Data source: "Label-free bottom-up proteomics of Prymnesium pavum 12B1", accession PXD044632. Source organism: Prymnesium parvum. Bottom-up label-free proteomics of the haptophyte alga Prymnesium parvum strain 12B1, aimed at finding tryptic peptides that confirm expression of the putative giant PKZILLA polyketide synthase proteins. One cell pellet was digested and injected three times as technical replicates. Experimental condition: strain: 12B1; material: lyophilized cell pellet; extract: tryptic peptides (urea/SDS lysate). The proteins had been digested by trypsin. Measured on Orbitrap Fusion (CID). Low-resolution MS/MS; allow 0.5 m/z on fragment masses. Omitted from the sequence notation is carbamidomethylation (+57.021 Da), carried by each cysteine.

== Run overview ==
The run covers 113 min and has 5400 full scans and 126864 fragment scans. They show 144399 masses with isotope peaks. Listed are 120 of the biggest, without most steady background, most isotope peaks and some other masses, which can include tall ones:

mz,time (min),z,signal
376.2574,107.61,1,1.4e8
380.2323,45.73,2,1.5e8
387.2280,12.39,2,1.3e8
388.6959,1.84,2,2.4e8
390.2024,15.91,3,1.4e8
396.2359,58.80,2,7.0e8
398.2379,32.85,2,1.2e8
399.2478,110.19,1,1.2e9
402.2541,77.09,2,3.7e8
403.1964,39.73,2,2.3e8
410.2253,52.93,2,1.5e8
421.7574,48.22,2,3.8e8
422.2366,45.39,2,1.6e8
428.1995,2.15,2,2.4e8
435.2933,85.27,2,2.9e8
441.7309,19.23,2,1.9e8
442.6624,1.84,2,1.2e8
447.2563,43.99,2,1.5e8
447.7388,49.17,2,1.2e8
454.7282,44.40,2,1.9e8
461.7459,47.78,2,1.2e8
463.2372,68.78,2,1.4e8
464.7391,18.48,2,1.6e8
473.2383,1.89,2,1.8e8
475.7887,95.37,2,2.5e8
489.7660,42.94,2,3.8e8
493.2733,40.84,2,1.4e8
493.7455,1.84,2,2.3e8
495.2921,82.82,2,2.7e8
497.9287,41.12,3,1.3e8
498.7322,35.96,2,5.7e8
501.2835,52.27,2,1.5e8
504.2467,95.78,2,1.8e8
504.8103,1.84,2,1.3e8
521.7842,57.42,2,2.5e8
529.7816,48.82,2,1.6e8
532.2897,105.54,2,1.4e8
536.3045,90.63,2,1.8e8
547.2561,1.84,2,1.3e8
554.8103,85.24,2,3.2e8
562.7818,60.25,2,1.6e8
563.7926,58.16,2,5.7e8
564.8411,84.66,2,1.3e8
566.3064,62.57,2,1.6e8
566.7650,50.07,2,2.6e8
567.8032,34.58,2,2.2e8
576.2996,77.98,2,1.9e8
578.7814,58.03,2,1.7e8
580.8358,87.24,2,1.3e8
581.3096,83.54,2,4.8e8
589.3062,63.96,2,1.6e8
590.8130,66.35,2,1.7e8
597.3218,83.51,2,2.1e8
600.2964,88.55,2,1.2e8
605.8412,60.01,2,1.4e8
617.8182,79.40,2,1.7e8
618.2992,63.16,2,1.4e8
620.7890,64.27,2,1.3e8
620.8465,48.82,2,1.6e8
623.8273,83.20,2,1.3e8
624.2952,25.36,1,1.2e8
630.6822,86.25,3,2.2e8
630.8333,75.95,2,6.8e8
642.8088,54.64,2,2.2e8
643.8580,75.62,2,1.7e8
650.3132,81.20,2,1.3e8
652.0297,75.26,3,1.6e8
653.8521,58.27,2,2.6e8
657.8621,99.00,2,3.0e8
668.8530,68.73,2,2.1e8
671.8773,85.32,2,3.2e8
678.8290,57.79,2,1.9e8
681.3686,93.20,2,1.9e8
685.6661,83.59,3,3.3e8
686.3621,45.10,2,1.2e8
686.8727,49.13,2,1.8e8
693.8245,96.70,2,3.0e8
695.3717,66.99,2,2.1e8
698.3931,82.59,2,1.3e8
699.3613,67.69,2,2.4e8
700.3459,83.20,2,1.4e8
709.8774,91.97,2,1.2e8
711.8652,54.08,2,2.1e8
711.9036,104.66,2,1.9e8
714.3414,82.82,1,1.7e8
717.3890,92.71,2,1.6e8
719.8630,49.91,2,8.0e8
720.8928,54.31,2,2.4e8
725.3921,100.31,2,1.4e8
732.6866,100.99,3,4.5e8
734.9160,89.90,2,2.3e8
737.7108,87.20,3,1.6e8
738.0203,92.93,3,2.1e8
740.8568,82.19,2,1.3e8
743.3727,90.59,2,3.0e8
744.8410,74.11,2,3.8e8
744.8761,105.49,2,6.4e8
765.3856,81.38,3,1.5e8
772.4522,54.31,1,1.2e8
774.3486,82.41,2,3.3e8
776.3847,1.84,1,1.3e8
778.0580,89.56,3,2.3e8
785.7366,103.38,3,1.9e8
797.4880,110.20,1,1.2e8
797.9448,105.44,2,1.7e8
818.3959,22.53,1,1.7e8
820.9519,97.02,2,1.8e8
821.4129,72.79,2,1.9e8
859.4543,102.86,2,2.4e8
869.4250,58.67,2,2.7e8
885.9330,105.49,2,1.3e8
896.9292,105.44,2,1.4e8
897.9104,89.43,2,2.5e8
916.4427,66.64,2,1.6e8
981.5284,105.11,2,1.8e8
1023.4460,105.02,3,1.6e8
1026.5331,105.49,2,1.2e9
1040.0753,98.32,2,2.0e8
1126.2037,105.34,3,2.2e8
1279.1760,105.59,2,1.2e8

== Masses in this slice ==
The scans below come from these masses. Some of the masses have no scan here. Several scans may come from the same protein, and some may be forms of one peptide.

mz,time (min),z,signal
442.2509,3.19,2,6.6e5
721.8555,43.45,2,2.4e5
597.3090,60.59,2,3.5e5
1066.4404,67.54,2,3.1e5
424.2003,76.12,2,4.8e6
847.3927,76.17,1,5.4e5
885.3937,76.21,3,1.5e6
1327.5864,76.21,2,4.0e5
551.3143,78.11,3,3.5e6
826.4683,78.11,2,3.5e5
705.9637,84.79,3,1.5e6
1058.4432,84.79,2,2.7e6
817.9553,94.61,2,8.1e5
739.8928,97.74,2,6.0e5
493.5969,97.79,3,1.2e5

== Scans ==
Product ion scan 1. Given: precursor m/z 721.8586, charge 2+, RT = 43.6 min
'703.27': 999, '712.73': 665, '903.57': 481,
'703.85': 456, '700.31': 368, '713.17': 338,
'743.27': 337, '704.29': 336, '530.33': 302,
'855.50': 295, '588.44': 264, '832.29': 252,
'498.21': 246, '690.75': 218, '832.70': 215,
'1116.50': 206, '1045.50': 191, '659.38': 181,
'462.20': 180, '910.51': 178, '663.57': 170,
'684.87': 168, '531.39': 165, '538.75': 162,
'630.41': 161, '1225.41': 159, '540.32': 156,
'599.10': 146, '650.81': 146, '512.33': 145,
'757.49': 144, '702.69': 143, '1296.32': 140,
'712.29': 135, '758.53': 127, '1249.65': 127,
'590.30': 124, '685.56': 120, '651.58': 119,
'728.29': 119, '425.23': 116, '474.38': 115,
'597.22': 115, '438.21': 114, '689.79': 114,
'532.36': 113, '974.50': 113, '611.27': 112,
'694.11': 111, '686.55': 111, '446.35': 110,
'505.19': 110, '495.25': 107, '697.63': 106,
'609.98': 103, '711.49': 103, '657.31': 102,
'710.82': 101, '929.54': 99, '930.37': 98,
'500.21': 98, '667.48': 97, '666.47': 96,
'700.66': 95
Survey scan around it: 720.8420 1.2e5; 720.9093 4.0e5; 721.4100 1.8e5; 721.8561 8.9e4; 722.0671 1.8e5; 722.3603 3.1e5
Possible sequences: {"AALAAAAADEPSDAAK": "very likely, 90%"}
From: Conserved oligomeric Golgi complex subunit 3 C-terminal domain-containing protein (AB1Y20_022202, A0AB34JI55)
What each peak is: 474.38: y5-NH3, 512.33: a7, 540.32: b7, 588.44: y6, 611.27: b8, 712.73: precursor-H2O 2+, 832.29: y8, 855.50: b10, 903.57: y9, 974.50: y10, 1045.50: y11, 1116.50: y12

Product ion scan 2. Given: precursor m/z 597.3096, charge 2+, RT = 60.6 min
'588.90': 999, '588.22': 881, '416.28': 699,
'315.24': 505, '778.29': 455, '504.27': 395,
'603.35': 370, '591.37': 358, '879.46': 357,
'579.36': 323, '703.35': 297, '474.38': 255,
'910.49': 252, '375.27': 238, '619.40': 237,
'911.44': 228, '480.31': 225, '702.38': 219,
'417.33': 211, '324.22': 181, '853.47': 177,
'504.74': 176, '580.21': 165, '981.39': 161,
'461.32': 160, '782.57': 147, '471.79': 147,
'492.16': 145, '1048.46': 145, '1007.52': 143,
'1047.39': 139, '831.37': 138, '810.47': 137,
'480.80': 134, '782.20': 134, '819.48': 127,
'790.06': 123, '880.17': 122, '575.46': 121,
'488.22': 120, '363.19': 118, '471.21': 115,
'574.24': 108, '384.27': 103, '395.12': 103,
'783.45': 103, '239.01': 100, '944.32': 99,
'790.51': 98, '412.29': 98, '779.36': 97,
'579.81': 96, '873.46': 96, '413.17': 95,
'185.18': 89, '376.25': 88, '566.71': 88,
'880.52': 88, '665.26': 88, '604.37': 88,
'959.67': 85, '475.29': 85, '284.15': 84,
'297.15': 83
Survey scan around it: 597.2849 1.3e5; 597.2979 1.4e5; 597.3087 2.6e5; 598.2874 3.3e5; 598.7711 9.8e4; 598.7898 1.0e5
Possible sequences: {"YAQEVEVSLR": "near certain, 99%"}
From: Vacuolar protein sorting-associated protein 52 homolog (AB1Y20_001650, A0AB34K8X3)
What each peak is: 363.19: b3, 375.27: y3, 416.28: y7 2+, 474.38: y4, 480.31: y8 2+, 492.16: b4, 574.24: b5-NH3, 588.22: precursor-H2O 2+, 591.37: b5, 603.35: y5, 604.37: y5 iso1, 702.38: y6 or b6-H2O, 703.35: b6-NH3, 819.48: b7, 831.37: y7, 959.67: y8

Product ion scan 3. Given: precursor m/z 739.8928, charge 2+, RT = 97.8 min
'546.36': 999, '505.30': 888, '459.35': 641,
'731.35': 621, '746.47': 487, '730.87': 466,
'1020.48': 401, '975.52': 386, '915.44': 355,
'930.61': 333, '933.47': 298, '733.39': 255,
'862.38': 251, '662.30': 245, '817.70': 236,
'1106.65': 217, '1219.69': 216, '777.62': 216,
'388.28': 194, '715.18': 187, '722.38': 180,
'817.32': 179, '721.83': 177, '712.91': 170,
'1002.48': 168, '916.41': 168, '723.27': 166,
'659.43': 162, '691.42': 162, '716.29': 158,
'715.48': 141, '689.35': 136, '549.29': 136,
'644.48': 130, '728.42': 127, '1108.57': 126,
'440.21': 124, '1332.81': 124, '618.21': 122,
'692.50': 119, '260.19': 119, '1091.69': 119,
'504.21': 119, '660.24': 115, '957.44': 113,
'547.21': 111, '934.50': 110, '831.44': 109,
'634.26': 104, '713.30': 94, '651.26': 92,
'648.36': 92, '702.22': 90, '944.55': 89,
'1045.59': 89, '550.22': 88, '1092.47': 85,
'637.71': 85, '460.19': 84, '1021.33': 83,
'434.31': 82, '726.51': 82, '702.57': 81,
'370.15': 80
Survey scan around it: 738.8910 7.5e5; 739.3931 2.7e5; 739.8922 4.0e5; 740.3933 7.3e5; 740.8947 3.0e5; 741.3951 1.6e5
Possible sequences: {"GFQTDLASISAQIK": "near certain, 99%"}
From: Vacuolar protein sorting-associated protein 52 homolog (AB1Y20_001650, A0AB34K8X3)
What each peak is: 260.19: y2, 388.28: y3, 434.31: b4, 459.35: y4, 460.19: y4 iso1, 546.36: y5, 547.21: y5 iso1, 549.29: b5, 634.26: a6, 659.43: y6, 662.30: b6, 728.42: y7-H2O, 731.35: precursor-H2O 2+, 733.39: b7, 746.47: y7, 915.44: b9-H2O, 916.41: b9-H2O iso1, 930.61: y9, 933.47: b9, 934.50: b9 iso1, 1002.48: b10-H2O, 1020.48: b10, 1021.33: b10 iso1, 1045.59: y10, 1091.69: b11, 1219.69: b12, 1332.81: b13

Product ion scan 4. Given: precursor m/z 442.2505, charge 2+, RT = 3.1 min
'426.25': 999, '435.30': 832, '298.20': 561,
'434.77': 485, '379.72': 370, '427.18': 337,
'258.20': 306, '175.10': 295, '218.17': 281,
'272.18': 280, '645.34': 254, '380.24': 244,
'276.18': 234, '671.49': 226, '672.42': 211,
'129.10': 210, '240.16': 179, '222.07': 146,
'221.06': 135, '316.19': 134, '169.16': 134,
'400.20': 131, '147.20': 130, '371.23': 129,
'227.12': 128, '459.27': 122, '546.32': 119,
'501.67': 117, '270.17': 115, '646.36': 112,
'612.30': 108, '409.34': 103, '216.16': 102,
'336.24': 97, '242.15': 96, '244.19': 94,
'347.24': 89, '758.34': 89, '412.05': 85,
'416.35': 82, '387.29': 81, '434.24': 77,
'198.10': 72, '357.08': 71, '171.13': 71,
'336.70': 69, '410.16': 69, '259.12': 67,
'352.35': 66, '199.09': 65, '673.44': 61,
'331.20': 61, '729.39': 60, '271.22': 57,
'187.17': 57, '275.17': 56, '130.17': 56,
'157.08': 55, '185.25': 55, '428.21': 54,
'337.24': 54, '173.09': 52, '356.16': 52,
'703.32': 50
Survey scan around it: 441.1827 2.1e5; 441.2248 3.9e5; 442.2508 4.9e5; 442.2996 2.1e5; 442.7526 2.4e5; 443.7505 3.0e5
Possible sequences: unassigned

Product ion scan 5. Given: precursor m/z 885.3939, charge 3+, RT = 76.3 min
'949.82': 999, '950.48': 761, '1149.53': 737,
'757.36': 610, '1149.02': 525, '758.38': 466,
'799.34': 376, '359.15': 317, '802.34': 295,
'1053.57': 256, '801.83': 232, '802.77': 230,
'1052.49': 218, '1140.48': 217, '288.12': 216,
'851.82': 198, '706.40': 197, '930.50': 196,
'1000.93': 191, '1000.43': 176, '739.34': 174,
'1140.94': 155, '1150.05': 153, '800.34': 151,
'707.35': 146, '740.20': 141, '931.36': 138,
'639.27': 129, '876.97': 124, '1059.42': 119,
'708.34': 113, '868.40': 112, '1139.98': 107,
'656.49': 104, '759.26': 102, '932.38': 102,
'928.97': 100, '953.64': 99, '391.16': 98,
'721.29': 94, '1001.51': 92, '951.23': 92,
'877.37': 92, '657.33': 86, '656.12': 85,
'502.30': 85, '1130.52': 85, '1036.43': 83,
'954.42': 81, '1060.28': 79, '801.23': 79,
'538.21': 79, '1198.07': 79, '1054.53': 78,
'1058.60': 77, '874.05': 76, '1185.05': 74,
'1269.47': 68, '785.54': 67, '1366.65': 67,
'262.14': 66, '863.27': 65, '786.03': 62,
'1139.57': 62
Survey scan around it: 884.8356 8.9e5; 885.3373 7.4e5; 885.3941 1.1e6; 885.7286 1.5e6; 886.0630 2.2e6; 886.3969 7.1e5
Possible sequences: {"SEAAPEATPVVSSQGNAQMCTFESR": "near certain, 99%"}
From: CHCH domain-containing protein (AB1Y20_008365, A0AB34IUC2)
What each peak is: 262.14: y2, 288.12: b3, 359.15: b4, 391.16: y3, 538.21: y4, 639.27: y5, 739.34: b8-H2O, 757.36: b8, 799.34: y6, 800.34: y6 iso1, 802.34: y14 2+, 851.82: y15 2+, 930.50: y7, 931.36: y7 iso1, 949.82: y17 2+, 1000.43: y18 2+, 1052.49: b11, 1058.60: y8, 1059.42: b21 2+, 1139.57: b12

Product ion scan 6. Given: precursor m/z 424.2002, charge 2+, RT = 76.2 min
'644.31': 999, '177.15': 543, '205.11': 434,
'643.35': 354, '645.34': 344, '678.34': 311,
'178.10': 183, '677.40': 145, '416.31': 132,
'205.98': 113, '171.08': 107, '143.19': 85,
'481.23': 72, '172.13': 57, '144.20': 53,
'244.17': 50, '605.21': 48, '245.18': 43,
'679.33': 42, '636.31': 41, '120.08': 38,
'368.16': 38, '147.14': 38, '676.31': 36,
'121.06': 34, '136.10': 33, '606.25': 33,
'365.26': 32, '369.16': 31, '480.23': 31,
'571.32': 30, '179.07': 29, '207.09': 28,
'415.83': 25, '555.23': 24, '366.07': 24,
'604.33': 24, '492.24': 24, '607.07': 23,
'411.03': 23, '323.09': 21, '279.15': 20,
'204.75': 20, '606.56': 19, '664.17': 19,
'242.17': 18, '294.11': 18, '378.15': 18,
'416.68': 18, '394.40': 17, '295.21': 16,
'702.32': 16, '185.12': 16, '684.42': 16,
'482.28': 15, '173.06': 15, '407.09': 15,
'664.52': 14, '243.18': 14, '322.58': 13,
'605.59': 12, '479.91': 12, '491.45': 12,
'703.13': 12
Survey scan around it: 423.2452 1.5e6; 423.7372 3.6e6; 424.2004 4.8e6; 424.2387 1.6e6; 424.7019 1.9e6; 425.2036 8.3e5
Possible sequences: {"GFYDAFK": "very likely, 95%"}
From: CHCH domain-containing protein (AB1Y20_008365, A0AB34IUC2)
What each peak is: 120.08: Imm-F, 136.10: Imm-Y, 147.14: y1, 177.15: a2, 205.11: b2, 365.26: y3, 368.16: b3, 480.23: y4, 643.35: y5

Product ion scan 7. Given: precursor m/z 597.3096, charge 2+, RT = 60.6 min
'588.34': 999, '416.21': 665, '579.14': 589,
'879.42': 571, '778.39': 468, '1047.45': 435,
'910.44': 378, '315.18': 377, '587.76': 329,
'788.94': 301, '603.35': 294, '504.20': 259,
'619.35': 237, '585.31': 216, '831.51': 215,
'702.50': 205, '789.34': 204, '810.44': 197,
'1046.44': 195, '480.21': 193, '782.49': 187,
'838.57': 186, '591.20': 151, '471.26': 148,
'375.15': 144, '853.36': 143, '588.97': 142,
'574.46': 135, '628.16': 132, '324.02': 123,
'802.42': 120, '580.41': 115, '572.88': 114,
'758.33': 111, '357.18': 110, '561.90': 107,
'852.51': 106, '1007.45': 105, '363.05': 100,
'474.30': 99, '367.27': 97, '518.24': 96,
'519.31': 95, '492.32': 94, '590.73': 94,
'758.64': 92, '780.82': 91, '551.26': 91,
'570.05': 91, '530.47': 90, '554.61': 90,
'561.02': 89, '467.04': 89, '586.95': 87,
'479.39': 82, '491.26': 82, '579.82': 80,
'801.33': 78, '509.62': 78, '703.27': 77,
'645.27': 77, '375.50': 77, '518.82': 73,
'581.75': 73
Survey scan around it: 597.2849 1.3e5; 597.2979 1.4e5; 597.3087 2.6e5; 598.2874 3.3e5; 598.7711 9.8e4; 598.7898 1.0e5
Same precursor as scan 2 and at about the same time. Recurring here: that scan's b3, b4, b5, y3, y5, y7 and y7 2+.
Possible sequences: {"YAQEVEVSLR": "near certain, 99%"}
From: Vacuolar protein sorting-associated protein 52 homolog (AB1Y20_001650, A0AB34K8X3)
What each peak is: 363.05: b3, 375.15: y3, 416.21: y7 2+, 474.30: y4 or b4-H2O, 492.32: b4, 585.31: y5-H2O, 588.34: precursor-H2O 2+, 591.20: b5, 603.35: y5, 702.50: y6, 801.33: b7-H2O, 802.42: b7-NH3, 831.51: y7

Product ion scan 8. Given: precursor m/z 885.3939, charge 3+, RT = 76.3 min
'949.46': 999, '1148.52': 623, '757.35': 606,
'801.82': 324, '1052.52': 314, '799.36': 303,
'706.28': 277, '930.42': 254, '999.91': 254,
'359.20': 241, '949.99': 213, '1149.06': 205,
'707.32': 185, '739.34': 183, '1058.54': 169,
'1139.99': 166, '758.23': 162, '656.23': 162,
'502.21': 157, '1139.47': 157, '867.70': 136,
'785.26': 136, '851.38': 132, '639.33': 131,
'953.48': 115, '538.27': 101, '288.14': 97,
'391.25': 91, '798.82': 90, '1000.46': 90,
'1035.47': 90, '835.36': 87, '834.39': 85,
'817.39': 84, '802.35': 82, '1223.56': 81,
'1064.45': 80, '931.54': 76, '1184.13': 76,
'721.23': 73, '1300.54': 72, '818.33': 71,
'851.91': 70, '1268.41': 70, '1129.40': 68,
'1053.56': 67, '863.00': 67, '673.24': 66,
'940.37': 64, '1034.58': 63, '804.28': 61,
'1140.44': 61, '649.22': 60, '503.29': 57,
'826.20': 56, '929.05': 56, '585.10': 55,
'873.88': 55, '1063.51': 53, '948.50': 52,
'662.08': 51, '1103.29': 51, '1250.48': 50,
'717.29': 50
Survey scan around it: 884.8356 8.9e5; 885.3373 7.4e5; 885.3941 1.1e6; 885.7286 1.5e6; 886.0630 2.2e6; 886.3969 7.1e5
The same precursor as scan 5 and at about the same time. The peaks in common include scan 5's y3, y4, y5, y6, y7, y8, y15 2+ and y17 2+.
Possible sequences: {"SEAAPEATPVVSSQGNAQMCTFESR": "near certain, 99%"}
From: CHCH domain-containing protein (AB1Y20_008365, A0AB34IUC2)
What each peak is: 288.14: b3, 359.20: b4, 391.25: y3, 538.27: y4, 639.33: y5, 656.23: b7, 739.34: b8-H2O, 757.35: b8, 758.23: b8 iso1, 798.82: b17 2+, 799.36: y6, 801.82: y14 2+, 851.38: y15 2+, 863.00: b18 2+, 930.42: y7, 931.54: y7 iso1, 949.46: y17 2+, 953.48: b10, 999.91: y18 2+ or b20-H2O 2+, 1034.58: b11-H2O, 1035.47: y19 2+, 1052.52: b11, 1053.56: b11 iso1, 1058.54: y8, 1129.40: y9, 1139.47: b12 or y21-H2O 2+, 1148.52: y21 2+, 1184.13: y22 2+, 1300.54: y11

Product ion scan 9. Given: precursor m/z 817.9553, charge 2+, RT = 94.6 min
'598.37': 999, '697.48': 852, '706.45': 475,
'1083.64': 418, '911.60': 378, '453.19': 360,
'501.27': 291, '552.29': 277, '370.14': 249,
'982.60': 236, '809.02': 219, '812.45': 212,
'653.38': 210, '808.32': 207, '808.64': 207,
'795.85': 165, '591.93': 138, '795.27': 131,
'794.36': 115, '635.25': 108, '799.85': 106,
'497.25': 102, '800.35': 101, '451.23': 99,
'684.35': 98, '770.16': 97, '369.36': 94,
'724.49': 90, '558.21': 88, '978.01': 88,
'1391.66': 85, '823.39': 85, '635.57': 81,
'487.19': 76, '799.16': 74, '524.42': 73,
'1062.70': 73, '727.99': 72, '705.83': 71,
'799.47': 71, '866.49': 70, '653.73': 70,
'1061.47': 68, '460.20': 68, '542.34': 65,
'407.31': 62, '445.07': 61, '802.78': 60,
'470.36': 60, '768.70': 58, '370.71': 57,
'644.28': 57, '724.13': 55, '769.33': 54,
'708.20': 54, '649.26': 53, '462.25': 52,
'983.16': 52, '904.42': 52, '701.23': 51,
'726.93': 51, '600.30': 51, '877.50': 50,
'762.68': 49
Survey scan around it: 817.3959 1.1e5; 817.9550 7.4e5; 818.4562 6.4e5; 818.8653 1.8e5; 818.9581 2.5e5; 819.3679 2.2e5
Possible sequences: {"(pyro)-QLLDVTAVDVPTRPK": "near certain, 99%"}
From: NADH:ubiquinone oxidoreductase 30kDa subunit domain-containing protein (AB1Y20_001907, A0AB34J8U6)
What each peak is: 453.19: b4, 501.27: y4, 524.42: a5, 542.34: y10 2+, 552.29: b5, 591.93: y11 2+, 598.37: y5, 635.25: b6-H2O, 653.38: b6, 697.48: y6, 705.83: y13 2+, 724.49: b7, 762.68: y14 2+, 809.02: precursor-H2O 2+, 812.45: y7, 823.39: b8, 911.60: y8, 982.60: y9, 1083.64: y10, 1391.66: b13

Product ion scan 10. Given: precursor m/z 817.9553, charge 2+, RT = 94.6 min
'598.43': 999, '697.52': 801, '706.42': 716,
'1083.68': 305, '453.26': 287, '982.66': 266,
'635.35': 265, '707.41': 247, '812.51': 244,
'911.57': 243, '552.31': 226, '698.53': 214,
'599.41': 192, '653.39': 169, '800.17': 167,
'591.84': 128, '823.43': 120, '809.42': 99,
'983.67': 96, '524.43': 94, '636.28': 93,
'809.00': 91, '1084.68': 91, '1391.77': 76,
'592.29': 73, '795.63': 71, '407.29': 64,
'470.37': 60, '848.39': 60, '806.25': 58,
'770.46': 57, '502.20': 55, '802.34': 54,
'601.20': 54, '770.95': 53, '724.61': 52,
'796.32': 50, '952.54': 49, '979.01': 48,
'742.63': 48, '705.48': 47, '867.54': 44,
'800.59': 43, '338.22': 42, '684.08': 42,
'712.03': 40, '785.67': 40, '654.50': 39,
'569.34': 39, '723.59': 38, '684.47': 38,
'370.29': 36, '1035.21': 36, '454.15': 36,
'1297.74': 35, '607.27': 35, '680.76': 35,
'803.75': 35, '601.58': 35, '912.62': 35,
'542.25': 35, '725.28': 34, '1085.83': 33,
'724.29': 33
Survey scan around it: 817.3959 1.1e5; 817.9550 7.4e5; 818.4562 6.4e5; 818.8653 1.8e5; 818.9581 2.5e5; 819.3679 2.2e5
Same precursor as scan 9 and at about the same time. Recurring here: scan 9's b13, y5, y6, y7, y8, y9, y10 and y11 2+.
Possible sequences: {"(pyro)-QLLDVTAVDVPTRPK": "near certain, 99%"}
From: NADH:ubiquinone oxidoreductase 30kDa subunit domain-containing protein (AB1Y20_001907, A0AB34J8U6)
What each peak is: 338.22: b3, 453.26: b4, 454.15: b4 iso1, 524.43: a5, 552.31: b5, 591.84: y11 2+, 598.43: y5, 599.41: y5 iso1, 635.35: b6-H2O, 653.39: b6, 654.50: b6 iso1, 697.52: y6, 698.53: y6 iso1, 724.29: b7, 809.00: precursor-H2O 2+, 812.51: y7, 823.43: b8, 911.57: y8, 912.62: y8 iso1, 982.66: y9, 983.67: y9 iso1, 1083.68: y10, 1084.68: y10 iso1, 1297.74: y12, 1391.77: b13

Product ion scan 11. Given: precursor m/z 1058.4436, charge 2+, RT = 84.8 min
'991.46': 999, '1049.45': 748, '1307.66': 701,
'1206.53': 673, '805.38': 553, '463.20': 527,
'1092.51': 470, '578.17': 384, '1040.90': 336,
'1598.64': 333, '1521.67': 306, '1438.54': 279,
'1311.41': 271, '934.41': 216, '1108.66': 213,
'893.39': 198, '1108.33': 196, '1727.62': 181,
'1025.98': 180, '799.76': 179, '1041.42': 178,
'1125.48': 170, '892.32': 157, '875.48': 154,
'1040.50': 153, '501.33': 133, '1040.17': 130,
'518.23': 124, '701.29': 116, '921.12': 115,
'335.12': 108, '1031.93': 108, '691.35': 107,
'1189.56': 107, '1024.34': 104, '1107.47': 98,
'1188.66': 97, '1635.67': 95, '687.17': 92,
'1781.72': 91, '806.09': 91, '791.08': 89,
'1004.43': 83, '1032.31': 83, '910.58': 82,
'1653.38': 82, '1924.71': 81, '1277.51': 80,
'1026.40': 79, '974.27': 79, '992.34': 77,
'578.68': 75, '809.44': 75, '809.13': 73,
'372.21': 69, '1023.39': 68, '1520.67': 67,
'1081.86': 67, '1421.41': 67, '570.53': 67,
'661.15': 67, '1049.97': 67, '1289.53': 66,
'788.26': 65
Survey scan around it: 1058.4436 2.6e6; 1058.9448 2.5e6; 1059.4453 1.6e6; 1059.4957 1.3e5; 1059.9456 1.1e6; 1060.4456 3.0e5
Possible sequences: {"QFLECMTNTGENLDQCR": "near certain, 99%"}
From: CHCH domain-containing protein (AB1Y20_008365, A0AB34IUC2)
What each peak is: 335.12: y2, 372.21: b3-NH3, 463.20: y3, 501.33: b4-NH3, 518.23: b4, 578.17: y4, 661.15: b5-NH3, 691.35: y5, 788.26: y6-NH3, 799.76: y13 2+, 805.38: y6, 809.44: b6, 892.32: b7-H2O, 893.39: b7-NH3, 910.58: b7, 921.12: y15 2+, 934.41: y7, 974.27: y8-NH3, 991.46: y8, 992.34: y8 iso1, 1024.34: b8, 1049.45: precursor-H2O 2+, 1092.51: y9, 1107.47: b9-H2O, 1125.48: b9, 1189.56: y10-NH3, 1206.53: y10, 1289.53: y11-H2O, 1307.66: y11, 1311.41: b11, 1438.54: y12, 1520.67: b13-H2O, 1521.67: b13-NH3, 1598.64: y13, 1635.67: b14-H2O, 1727.62: y14, 1781.72: b15, 1924.71: b16-NH3

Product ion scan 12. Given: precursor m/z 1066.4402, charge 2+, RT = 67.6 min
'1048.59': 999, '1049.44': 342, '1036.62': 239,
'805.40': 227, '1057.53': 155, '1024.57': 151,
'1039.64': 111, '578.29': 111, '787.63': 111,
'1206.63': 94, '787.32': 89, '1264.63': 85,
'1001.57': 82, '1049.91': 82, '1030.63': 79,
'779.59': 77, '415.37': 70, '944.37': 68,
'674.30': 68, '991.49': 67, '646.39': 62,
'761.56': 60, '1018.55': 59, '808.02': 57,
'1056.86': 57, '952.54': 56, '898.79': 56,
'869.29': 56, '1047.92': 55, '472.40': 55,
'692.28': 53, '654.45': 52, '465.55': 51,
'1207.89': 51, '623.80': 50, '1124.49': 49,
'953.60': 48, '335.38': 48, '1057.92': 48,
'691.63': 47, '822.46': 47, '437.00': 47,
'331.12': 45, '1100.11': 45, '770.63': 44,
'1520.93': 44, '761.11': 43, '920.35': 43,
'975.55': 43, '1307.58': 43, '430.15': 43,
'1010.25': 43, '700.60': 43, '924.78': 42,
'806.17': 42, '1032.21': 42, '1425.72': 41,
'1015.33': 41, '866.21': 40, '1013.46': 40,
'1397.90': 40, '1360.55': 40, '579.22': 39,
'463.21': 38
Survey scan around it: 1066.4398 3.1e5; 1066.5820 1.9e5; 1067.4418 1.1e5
Relative to scan 11, this peptide measures about 15.99 Da heavier. Shared peaks include scan 11's y2, y3, y4, y6, y8, y10 and y11.
Possible sequences: {"QFLECM(ox)TNTGENLDQCR": "near certain, 99%"}
From: CHCH domain-containing protein (AB1Y20_008365, A0AB34IUC2)
What each peak is: 335.38: y2, 463.21: y3, 578.29: y4, 579.22: y4 iso1, 654.45: y11 2+, 674.30: y5-NH3, 787.32: y6-H2O, 805.40: y6, 991.49: y8, 1057.53: precursor-H2O 2+, 1124.49: b9-NH3, 1206.63: y10, 1307.58: y11

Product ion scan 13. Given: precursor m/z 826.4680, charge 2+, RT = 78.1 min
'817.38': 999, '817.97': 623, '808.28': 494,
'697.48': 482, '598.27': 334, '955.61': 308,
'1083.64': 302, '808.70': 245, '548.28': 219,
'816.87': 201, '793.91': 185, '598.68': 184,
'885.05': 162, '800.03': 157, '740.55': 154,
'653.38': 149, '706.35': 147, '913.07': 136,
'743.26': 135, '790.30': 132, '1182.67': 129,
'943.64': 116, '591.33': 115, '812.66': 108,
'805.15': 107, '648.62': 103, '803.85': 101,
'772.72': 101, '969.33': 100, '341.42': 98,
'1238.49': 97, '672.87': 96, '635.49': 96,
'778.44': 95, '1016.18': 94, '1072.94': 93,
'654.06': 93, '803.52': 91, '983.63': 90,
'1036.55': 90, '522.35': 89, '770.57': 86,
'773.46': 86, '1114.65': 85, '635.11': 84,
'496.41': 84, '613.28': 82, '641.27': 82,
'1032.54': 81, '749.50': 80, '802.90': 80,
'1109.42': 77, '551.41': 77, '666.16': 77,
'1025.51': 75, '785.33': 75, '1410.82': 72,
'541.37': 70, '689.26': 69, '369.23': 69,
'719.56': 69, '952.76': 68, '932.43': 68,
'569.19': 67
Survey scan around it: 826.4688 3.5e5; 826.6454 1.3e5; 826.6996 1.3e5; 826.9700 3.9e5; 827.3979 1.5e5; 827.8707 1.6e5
Compared with scan 9, this peptide measures about 17.03 Da heavier. The peaks in common include that scan's y5, y6, y7 and y10. Moved by the same mass: scan 9's b5 to 569.19.
Possible sequences: {"QLLDVTAVDVPTRPK": "very likely, 90%"}
From: NADH:ubiquinone oxidoreductase 30kDa subunit domain-containing protein (AB1Y20_001907, A0AB34J8U6)
What each peak is: 541.37: a5, 551.41: b5-H2O, 569.19: b5, 598.27: y5, 653.38: b6-NH3, 697.48: y6, 812.66: y7, 817.38: precursor-H2O 2+, 955.61: b9, 1036.55: b10-H2O, 1083.64: y10, 1182.67: y11, 1410.82: y13

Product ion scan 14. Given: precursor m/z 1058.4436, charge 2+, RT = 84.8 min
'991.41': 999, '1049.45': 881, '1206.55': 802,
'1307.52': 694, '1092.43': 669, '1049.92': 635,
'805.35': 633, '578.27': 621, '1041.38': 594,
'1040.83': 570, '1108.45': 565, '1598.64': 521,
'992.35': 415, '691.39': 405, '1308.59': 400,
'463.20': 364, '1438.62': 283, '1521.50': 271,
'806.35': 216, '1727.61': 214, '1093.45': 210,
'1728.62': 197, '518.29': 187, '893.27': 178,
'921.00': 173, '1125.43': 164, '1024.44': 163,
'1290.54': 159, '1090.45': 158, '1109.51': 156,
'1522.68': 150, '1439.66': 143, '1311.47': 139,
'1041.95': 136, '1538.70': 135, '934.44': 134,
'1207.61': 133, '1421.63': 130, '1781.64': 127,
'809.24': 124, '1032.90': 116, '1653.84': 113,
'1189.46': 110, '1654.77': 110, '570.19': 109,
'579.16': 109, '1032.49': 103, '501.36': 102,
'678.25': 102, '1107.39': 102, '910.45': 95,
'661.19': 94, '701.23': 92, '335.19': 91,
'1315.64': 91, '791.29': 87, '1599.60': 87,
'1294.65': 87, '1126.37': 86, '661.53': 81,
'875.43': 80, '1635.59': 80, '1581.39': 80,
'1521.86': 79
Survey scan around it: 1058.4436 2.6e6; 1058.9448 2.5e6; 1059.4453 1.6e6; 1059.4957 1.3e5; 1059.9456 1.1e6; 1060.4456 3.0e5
Same precursor as scan 11 and at about the same time. Shared peaks include scan 11's y8, y9, y10, y11, y12, y13, y14 and y15 2+.
Possible sequences: {"QFLECMTNTGENLDQCR": "near certain, 99%"}
From: CHCH domain-containing protein (AB1Y20_008365, A0AB34IUC2)
What each peak is: 335.19: y2, 463.20: y3, 501.36: b4-NH3, 518.29: b4, 578.27: y4, 579.16: y4 iso1, 661.19: b5-NH3, 678.25: b5, 691.39: y5, 791.29: b6-H2O, 805.35: y6, 806.35: y6 iso1, 809.24: b6, 893.27: b7-NH3, 910.45: b7, 921.00: y15 2+, 934.44: y7, 991.41: y8, 992.35: y8 iso1, 1024.44: b8, 1049.45: precursor-H2O 2+, 1092.43: y9, 1093.45: y9 iso1, 1107.39: b9-H2O, 1108.45: b9-NH3, 1109.51: b9-NH3 iso1, 1125.43: b9, 1126.37: b9 iso1, 1189.46: y10-NH3, 1206.55: y10, 1207.61: y10 iso1, 1290.54: y11-NH3, 1307.52: y11, 1308.59: y11 iso1, 1311.47: b11, 1421.63: y12-NH3, 1438.62: y12, 1439.66: y12 iso1, 1521.86: b13-NH3, 1538.70: b13, 1598.64: y13, 1599.60: y13 iso1, 1635.59: b14-H2O, 1727.61: y14, 1728.62: y14 iso1, 1781.64: b15

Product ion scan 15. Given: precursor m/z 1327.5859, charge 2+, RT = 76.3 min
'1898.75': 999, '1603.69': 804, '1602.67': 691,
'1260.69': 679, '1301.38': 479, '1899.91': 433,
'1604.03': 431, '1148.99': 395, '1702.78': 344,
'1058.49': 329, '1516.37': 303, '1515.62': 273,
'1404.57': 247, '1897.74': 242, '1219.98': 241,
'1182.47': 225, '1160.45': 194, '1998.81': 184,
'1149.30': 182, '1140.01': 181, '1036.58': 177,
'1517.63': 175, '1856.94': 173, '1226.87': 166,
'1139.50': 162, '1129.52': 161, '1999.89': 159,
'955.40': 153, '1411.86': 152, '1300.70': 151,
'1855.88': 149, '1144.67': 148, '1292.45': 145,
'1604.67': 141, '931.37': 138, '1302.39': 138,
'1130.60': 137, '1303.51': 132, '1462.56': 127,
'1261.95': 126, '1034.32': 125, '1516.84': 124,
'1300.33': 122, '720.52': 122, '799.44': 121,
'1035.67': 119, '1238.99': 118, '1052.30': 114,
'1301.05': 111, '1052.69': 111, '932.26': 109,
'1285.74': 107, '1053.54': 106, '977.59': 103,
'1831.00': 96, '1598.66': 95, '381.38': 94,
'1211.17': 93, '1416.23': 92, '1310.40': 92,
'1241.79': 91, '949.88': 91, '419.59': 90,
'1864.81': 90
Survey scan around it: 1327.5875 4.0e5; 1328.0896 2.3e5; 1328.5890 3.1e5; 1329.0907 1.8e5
Same neutral mass as scan 5, at another charge and at about the same time. Shared peaks include that scan's b11, b12, y6 and y8.
Possible sequences: {"SEAAPEATPVVSSQGNAQMCTFESR": "near certain, 99%"}
From: CHCH domain-containing protein (AB1Y20_008365, A0AB34IUC2)
What each peak is: 799.44: y6, 1034.32: b11-H2O, 1035.67: y19 2+, 1052.30: b11, 1058.49: y8, 1129.52: y9, 1130.60: y9 iso1, 1139.50: b12, 1148.99: y21 2+, 1300.70: y11, 1411.86: b15, 1515.62: y13, 1602.67: y14, 1603.69: y14 iso1, 1855.88: b19, 1856.94: b19 iso1, 1897.74: y17, 1998.81: y18 or b20-NH3

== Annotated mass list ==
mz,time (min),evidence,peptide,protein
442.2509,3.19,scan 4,no label,-
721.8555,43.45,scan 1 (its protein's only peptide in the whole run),AALAAAAADEPSDAAK,Conserved oligomeric Golgi complex subunit 3 C-terminal domain-containing protein (A0AB34JI55) (rests on one peptide)
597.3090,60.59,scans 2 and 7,YAQEVEVSLR,Vacuolar protein sorting-associated protein 52 homolog (A0AB34K8X3)
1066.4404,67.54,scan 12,QFLECM(ox)TNTGENLDQCR,CHCH domain-containing protein (A0AB34IUC2)
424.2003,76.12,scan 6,GFYDAFK,CHCH domain-containing protein (A0AB34IUC2)
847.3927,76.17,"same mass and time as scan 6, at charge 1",GFYDAFK,CHCH domain-containing protein (A0AB34IUC2)
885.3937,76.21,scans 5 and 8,SEAAPEATPVVSSQGNAQMCTFESR,CHCH domain-containing protein (A0AB34IUC2)
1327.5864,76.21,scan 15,SEAAPEATPVVSSQGNAQMCTFESR,CHCH domain-containing protein (A0AB34IUC2)
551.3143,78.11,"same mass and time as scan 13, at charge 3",QLLDVTAVDVPTRPK,NADH:ubiquinone oxidoreductase 30kDa subunit domain-containing protein (A0AB34J8U6)
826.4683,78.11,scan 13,QLLDVTAVDVPTRPK,NADH:ubiquinone oxidoreductase 30kDa subunit domain-containing protein (A0AB34J8U6)
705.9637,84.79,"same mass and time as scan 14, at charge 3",QFLECMTNTGENLDQCR,CHCH domain-containing protein (A0AB34IUC2)
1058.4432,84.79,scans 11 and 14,QFLECMTNTGENLDQCR,CHCH domain-containing protein (A0AB34IUC2)
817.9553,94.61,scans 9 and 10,(pyro)-QLLDVTAVDVPTRPK,NADH:ubiquinone oxidoreductase 30kDa subunit domain-containing protein (A0AB34J8U6)
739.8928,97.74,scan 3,GFQTDLASISAQIK,Vacuolar protein sorting-associated protein 52 homolog (A0AB34K8X3)
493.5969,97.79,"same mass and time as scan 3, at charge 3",GFQTDLASISAQIK,Vacuolar protein sorting-associated protein 52 homolog (A0AB34K8X3)

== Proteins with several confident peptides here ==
- Scans 2, 3 and 7: 2 peptides of Vacuolar protein sorting-associated protein 52 homolog (AB1Y20_001650, A0AB34K8X3). These scans cover residues 55-64 and 104-117 of its 690 residues.
- Scans 5, 6, 8, 11, 12, 14 and 15: 3 peptides of CHCH domain-containing protein (AB1Y20_008365, A0AB34IUC2). These scans cover residues 81-129 of its 136 residues.